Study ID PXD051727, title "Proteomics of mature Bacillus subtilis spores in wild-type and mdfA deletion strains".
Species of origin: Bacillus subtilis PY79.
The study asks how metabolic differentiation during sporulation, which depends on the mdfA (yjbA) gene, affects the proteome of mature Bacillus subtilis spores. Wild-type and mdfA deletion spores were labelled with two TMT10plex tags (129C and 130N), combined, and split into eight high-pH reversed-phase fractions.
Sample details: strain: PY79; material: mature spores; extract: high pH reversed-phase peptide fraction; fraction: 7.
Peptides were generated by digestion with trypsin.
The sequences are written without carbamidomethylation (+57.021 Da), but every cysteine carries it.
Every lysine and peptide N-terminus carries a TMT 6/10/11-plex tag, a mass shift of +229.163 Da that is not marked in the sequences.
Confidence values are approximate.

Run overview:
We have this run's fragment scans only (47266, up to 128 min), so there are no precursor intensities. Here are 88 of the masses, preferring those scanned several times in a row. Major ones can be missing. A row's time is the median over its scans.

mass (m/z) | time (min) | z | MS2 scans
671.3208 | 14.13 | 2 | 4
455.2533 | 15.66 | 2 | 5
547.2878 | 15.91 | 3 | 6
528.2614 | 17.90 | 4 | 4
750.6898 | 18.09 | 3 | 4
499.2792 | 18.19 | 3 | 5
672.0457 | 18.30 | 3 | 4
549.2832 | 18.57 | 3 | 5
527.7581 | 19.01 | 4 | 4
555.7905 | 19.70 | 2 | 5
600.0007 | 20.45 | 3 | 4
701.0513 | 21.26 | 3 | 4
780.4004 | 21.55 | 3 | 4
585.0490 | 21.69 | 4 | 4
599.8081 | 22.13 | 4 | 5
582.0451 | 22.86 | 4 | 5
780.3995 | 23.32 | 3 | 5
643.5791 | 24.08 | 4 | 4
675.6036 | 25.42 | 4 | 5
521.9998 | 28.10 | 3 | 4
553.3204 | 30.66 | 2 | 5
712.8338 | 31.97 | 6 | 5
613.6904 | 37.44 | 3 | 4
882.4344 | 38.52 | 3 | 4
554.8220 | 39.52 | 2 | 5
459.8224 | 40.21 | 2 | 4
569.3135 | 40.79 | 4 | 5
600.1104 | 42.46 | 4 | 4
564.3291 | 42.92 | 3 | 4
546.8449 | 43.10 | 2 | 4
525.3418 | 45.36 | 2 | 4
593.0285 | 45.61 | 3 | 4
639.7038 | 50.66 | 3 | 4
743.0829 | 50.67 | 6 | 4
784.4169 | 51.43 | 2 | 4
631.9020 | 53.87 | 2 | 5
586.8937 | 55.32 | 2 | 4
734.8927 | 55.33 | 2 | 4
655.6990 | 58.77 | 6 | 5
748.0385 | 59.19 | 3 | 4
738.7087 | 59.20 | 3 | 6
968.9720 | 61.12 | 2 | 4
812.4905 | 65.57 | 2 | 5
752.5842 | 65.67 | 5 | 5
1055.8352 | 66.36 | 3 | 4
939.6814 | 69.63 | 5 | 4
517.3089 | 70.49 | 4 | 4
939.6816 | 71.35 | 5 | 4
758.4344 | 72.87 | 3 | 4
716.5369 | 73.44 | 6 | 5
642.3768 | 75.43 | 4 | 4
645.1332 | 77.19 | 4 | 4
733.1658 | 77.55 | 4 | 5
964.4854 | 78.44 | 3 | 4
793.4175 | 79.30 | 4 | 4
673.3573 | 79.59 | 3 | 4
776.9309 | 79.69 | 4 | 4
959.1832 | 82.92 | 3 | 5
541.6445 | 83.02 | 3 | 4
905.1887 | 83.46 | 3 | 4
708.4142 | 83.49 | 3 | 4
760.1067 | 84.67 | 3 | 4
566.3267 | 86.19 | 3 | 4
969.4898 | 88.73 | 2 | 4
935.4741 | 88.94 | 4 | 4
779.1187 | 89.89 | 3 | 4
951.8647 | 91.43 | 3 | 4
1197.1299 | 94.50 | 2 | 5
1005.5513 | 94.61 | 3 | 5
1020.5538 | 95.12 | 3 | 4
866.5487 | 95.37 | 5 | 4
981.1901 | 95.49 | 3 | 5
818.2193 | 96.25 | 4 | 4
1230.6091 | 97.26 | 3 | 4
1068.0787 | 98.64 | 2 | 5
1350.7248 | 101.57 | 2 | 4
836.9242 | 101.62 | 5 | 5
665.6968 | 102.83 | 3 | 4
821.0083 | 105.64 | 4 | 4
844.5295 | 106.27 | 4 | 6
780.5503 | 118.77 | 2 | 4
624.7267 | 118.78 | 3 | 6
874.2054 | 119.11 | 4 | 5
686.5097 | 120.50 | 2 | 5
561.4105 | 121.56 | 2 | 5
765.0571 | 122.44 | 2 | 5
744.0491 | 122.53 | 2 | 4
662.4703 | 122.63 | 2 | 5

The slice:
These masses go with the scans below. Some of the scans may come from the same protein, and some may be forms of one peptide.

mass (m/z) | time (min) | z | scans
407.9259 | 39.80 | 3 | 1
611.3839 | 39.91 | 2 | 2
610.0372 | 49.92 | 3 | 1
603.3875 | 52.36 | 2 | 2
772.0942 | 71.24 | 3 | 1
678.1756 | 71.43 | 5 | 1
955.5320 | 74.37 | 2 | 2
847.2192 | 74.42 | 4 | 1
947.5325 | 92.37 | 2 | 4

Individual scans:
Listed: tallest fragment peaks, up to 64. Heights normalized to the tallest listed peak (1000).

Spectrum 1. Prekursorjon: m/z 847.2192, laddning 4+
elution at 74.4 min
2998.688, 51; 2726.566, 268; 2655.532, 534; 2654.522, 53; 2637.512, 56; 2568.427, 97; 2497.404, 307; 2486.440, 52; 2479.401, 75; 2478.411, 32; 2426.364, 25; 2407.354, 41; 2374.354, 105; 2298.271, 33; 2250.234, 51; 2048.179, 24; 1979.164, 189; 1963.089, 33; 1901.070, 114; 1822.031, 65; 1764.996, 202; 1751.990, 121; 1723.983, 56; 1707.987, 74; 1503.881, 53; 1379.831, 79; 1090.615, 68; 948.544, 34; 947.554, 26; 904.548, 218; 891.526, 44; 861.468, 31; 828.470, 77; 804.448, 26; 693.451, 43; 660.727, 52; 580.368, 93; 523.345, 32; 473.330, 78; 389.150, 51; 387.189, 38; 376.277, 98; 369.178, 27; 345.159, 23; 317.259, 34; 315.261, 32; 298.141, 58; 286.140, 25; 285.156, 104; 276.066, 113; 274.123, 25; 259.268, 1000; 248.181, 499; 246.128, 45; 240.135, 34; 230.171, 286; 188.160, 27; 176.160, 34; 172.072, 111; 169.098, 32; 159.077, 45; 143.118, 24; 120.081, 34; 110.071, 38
Leading candidate: TGIDCLAPALGSVHGPYKGEPNLGFK (confidence 90%)
From: Probable fructose-bisphosphate aldolase (fbaA, P13243)
Assignments:
Imm-H: 110.071
Imm-F: 120.081
whole tag: 230.171
internal-APA: 240.135
internal-NLG: 285.156
internal-GID: 286.140
internal-CLA: 345.159
y1: 376.277
internal-IDC: 389.150
a3: 473.330
y2: 523.345
y3: 580.368
y4: 693.451
internal-PYKGE: 804.448
y6: 904.548
y8: 1090.615
y11: 1707.987
y12: 1764.996
y19: 2426.364
y20-H2O: 2479.401
y20: 2497.404

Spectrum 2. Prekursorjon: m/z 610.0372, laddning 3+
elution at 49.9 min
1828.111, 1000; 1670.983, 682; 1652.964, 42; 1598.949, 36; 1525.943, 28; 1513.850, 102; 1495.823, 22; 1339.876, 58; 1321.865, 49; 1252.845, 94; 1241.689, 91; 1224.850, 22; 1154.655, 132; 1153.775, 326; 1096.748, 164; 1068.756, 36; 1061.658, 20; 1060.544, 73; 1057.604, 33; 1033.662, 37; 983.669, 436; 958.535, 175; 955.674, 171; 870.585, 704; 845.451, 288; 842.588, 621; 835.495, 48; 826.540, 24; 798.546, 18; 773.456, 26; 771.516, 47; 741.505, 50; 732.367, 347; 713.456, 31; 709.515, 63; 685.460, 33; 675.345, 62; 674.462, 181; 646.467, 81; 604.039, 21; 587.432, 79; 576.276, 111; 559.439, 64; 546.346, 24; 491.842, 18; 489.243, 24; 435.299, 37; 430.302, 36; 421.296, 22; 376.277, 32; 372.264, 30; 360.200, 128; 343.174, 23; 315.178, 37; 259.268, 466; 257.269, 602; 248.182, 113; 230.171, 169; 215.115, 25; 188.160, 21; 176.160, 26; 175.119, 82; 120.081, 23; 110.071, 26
Leading candidate: KSPVILGVSEGAGR (confidence 99%)
From: Probable fructose-bisphosphate aldolase (fbaA, P13243)
Assignments:
y1: 175.119
y2-NH3: 215.115
whole tag: 230.171
y4-NH3: 343.174
y4: 360.200
y5: 489.243
a1: 559.439
y6: 576.276
b1: 587.432
precursor-H2O(3+): 604.039
a2: 646.467
b2: 674.462
y7: 675.345
y8: 732.367
b3: 771.516
a4: 842.588
y9: 845.451
b4: 870.585
a5: 955.674
y10: 958.535
b5: 983.669
y11: 1057.604
a6: 1068.756
b6: 1096.748
b7: 1153.775
y12: 1154.655
a8: 1224.850
y13: 1241.689
b8: 1252.845
b9-H2O: 1321.865
b9: 1339.876
b11: 1525.943
precursor: 1828.111

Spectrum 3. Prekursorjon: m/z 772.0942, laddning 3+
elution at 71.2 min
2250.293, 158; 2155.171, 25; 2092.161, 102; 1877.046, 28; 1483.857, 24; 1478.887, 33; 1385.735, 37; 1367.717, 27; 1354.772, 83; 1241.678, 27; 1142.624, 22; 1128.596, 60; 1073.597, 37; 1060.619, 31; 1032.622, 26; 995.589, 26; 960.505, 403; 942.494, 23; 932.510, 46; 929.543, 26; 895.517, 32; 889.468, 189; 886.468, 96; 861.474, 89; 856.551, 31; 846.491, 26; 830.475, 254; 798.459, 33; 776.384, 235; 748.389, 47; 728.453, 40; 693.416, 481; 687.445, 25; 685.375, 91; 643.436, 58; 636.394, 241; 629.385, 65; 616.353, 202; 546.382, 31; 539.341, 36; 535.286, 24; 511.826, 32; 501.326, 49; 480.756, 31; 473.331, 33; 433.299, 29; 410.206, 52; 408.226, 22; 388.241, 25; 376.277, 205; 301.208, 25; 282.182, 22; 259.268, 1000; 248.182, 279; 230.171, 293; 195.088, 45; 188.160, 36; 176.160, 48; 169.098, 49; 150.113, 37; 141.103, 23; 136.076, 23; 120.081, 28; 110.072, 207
Compared with scan 1, the neutral mass is about 1071.59 Da lighter. The peaks in common include that scan's y1. Moved by the same mass: that scan's y11 to 636.394 (y3 here), y12 to 693.416 (y4 here), y19 to 1354.772 (y11 here).
Leading candidate: TGIDCLAPALGSVHGPYK (confidence 99%)
From: Probable fructose-bisphosphate aldolase (fbaA, P13243)
Assignments:
Imm-H: 110.072
Imm-Y: 136.076
internal-AP-CO: 141.103
internal-AP: 169.098
internal-HG: 195.088
whole tag: 230.171
internal-LAP: 282.182
y1: 376.277
b2: 388.241
a3: 473.331
b3: 501.326
y2: 539.341
b4: 616.353
y3: 636.394
y4: 693.416
a5: 748.389
b5: 776.384
y5: 830.475
a6: 861.474
b6: 889.468
y6: 929.543
a7: 932.510
b7-H2O: 942.494
b7: 960.505
y8: 1073.597
b9: 1128.596
b10: 1241.678
y11: 1354.772
b12-H2O: 1367.717
b12: 1385.735

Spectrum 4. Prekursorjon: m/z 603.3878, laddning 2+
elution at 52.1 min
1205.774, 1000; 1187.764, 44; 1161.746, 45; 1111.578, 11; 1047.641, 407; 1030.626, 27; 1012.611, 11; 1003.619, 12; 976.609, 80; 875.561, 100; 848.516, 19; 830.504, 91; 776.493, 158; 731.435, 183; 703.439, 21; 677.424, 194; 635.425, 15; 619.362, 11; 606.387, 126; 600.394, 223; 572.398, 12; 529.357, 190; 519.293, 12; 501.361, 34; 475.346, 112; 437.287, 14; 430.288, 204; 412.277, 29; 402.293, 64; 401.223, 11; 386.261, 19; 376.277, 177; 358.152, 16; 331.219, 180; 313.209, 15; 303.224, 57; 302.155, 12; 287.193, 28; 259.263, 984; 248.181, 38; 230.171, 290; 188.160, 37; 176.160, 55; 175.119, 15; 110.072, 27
Leading candidate: TVVAMVK (confidence 99%)
From: Probable fructose-bisphosphate aldolase (fbaA, P13243)
Assignments:
whole tag: 230.171
internal-VAM: 302.155
a1: 303.224
b1: 331.219
y1: 376.277
internal-VVAM: 401.223
a2: 402.293
b2-H2O: 412.277
b2: 430.288
y2: 475.346
a3: 501.361
b3: 529.357
a4: 572.398
b4: 600.394
y3: 606.387
y4: 677.424
a5: 703.439
b5: 731.435
y5: 776.493
b6: 830.504
y6: 875.561
precursor: 1205.774

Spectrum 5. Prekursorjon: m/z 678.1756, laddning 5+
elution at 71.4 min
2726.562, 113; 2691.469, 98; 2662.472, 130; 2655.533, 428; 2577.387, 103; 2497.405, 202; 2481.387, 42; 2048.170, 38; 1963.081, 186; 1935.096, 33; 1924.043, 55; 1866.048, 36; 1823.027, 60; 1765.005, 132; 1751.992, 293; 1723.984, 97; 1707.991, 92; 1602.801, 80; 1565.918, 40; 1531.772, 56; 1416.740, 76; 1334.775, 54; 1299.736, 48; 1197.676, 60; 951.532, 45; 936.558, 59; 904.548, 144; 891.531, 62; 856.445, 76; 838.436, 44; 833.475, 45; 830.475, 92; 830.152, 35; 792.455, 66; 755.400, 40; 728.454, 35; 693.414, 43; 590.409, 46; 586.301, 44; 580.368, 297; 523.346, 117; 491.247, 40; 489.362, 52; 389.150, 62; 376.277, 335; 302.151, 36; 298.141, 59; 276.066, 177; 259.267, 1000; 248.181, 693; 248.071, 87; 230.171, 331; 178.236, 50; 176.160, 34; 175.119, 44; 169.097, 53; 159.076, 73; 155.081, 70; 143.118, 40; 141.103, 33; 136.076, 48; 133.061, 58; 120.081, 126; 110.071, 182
Leading candidate: TGIDCLAPALGSVHGPYKGEPNLGFK as its M+1 isotope (confidence 90%)
From: Probable fructose-bisphosphate aldolase (fbaA, P13243)
Assignments:
Imm-H: 110.071
Imm-F: 120.081
Imm-Y: 136.076
whole tag: 230.171
y1: 376.277
internal-IDC: 389.150
y2: 523.346
y3: 580.368
y6: 904.548
y13(2+): 951.532
y11: 1707.991
y12: 1765.005
y20: 2497.405

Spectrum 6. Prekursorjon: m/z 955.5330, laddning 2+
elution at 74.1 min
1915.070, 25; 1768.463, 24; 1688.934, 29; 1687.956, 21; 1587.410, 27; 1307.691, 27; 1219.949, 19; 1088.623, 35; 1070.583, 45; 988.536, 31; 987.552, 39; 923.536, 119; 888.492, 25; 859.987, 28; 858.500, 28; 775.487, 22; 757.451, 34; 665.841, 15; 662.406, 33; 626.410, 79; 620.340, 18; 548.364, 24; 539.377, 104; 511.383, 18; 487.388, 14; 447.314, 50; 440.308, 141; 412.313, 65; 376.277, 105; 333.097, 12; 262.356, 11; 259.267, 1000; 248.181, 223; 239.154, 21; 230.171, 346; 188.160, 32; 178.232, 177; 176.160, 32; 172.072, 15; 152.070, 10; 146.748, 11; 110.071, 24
Leading candidate: PLVSMTEM[Oxidation]LNTAK as its M+1 isotope (confidence 99%)
From: Probable fructose-bisphosphate aldolase (fbaA, P13243)
Assignments:
whole tag: 230.171
y1: 376.277
a2: 412.313
b2: 440.308
y2: 447.314
a3: 511.383
b3: 539.377
y3: 548.364
b4: 626.410
y4: 662.406
b5: 757.451
y5: 775.487
b6: 858.500
b8-CH4SO: 1070.583
y8-CH4SO: 1088.623

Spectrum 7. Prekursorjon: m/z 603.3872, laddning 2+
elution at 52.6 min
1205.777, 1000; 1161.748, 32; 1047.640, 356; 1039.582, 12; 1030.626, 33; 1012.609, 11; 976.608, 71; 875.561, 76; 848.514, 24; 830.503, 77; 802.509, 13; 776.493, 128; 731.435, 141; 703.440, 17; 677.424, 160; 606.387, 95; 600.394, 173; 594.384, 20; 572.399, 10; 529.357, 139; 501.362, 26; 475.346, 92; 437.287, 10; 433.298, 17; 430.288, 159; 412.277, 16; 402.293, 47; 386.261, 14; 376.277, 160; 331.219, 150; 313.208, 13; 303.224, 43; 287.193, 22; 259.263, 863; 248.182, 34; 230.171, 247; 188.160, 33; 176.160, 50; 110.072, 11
Same precursor as scan 4. Recurring here: scan 4's b5, b6, y1, y2, y3, y4, y5 and y6.
Leading candidate: TVVAMVK (confidence 99%)
From: Probable fructose-bisphosphate aldolase (fbaA, P13243)
Assignments:
whole tag: 230.171
a1: 303.224
b1: 331.219
y1: 376.277
a2: 402.293
b2-H2O: 412.277
b2: 430.288
y2: 475.346
a3: 501.362
b3: 529.357
a4: 572.399
precursor-H2O(2+): 594.384
b4: 600.394
y3: 606.387
y4: 677.424
a5: 703.440
b5: 731.435
y5: 776.493
a6: 802.509
b6: 830.503
y6: 875.561
precursor: 1205.777

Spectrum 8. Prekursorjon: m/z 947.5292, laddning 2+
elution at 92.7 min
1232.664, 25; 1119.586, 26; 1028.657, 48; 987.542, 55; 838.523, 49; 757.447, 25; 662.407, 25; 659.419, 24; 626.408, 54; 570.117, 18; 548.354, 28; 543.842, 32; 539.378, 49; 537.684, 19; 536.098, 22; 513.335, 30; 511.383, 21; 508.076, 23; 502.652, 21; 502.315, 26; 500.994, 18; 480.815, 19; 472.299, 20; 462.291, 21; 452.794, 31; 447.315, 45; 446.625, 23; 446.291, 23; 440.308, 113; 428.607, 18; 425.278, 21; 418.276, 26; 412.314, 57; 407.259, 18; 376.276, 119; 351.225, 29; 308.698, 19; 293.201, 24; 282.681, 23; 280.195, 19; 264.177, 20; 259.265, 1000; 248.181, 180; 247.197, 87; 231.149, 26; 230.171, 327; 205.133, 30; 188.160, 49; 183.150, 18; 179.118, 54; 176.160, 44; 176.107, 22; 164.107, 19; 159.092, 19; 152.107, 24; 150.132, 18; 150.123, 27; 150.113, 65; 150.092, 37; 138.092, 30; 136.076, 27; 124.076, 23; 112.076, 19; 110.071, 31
Leading candidate: PLVSMTEMLNTAK as its M+1 isotope (confidence 98%)
From: Probable fructose-bisphosphate aldolase (fbaA, P13243)
Assignments:
whole tag: 230.171
y1: 376.276
a2: 412.314
b2: 440.308
y2: 447.315
a3: 511.383
b3: 539.378
b4: 626.408
y4: 662.407
b5: 757.447
b7: 987.542
y8-NH3: 1119.586

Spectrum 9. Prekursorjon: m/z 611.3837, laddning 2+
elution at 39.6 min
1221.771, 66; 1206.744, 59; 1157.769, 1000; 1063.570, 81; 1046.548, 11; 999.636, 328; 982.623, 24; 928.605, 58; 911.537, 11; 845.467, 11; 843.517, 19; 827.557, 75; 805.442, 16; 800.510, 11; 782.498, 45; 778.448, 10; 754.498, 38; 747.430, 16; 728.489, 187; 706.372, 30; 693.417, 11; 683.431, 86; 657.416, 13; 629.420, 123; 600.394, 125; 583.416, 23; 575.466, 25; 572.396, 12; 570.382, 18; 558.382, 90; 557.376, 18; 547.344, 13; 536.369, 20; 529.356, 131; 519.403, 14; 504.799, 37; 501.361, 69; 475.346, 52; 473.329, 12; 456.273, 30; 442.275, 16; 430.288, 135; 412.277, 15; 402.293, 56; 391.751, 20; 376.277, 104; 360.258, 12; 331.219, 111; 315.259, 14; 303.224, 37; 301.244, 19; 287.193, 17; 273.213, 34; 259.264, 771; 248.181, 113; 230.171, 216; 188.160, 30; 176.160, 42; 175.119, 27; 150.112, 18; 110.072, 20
Against scan 4, the neutral mass is about 15.99 Da heavier. Shared peaks include that scan's b1, b2, b3, b4, y1 and y2. Moved by the same mass: that scan's b5 to 747.430, y4 to 693.417.
Leading candidate: TVVAM[Oxidation]VK (confidence 99%)
From: Probable fructose-bisphosphate aldolase (fbaA, P13243)
Assignments:
whole tag: 230.171
a1: 303.224
b1: 331.219
y1: 376.277
a2: 402.293
b2-H2O: 412.277
b2: 430.288
y2: 475.346
a3: 501.361
b3: 529.356
y3-CH4SO: 558.382
a4: 572.396
b4: 600.394
y4-CH4SO: 629.420
b5-CH4SO: 683.431
y4: 693.417
y5-CH4SO: 728.489
b5: 747.430
b6-CH4SO: 782.498
y6-CH4SO: 827.557
precursor: 1221.771

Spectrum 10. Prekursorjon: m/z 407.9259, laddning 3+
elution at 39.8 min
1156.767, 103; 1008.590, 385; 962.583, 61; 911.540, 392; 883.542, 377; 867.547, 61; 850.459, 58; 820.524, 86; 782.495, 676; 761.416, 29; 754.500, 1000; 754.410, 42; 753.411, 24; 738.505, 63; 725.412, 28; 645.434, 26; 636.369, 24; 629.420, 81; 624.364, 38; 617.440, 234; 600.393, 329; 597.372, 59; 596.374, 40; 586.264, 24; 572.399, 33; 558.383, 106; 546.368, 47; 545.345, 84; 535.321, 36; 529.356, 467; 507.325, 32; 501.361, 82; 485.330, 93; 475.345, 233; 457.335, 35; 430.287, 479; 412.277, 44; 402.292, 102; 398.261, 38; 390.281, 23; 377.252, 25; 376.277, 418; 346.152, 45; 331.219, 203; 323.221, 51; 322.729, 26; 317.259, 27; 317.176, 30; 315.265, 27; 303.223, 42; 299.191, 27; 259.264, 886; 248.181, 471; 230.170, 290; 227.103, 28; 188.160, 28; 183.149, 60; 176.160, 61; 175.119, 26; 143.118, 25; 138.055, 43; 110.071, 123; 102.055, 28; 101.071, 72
Same neutral mass as scan 9, in a different charge state and at about the same time. Shared peaks include that scan's b1, b2, b3, b4, y1 and y2.
Leading candidate: TVVAM[Oxidation]VK (confidence 99%)
From: Probable fructose-bisphosphate aldolase (fbaA, P13243)
Assignments:
whole tag: 230.170
a1: 303.223
b1: 331.219
y1: 376.277
a2: 402.292
b2-H2O: 412.277
b2: 430.287
y2-H2O: 457.335
y2: 475.345
a3: 501.361
b3: 529.356
y3-CH4SO: 558.383
a4: 572.399
b4: 600.393
y4-CH4SO: 629.420
b6-CH4SO: 782.495

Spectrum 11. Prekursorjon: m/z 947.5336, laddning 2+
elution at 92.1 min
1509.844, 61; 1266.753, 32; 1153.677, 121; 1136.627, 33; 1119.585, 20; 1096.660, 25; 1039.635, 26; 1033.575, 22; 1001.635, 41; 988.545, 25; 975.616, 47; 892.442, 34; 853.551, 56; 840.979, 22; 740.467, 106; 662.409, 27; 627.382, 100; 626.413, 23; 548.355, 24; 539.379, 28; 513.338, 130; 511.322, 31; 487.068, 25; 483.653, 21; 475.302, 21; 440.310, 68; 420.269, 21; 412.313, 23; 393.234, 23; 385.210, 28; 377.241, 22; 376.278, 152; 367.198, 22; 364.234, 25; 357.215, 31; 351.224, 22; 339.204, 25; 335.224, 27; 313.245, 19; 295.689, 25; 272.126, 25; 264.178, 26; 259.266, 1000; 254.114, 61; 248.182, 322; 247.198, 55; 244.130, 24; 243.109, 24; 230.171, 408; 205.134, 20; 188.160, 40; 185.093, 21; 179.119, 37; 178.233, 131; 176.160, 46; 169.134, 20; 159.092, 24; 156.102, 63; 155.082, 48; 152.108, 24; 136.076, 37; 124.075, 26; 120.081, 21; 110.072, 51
Leading candidate: PLVSMTEMLNTAK as its M+1 isotope (confidence 85%) or anything else (confidence 15%)
From: Probable fructose-bisphosphate aldolase (fbaA, P13243)
Assignments:
whole tag: 230.171
y1: 376.278
a2: 412.313
b2: 440.310
b3: 539.379
b4: 626.413
y4: 662.409
y8: 1136.627

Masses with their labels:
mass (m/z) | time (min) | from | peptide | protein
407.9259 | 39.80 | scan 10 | TVVAM[Oxidation]VK | fbaA
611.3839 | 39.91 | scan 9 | TVVAM[Oxidation]VK | fbaA
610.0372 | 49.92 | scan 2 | KSPVILGVSEGAGR | fbaA
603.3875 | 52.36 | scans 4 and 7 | TVVAMVK | fbaA
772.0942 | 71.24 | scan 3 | TGIDCLAPALGSVHGPYK | fbaA
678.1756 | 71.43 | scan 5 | TGIDCLAPALGSVHGPYKGEPNLGFK as its M+1 isotope | fbaA
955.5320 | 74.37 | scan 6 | PLVSMTEM[Oxidation]LNTAK as its M+1 isotope | fbaA
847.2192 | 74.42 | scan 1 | TGIDCLAPALGSVHGPYKGEPNLGFK | fbaA
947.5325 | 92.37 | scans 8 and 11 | PLVSMTEMLNTAK as its M+1 isotope | fbaA

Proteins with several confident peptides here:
- Scans 1, 2, 3, 4, 5, 6, 7, 8, 9, 10 and 11: 5 peptides of Probable fructose-bisphosphate aldolase (fbaA, P13243). These scans cover residues 2-14, 42-55, 62-68 and 168-193 of its 285 residues.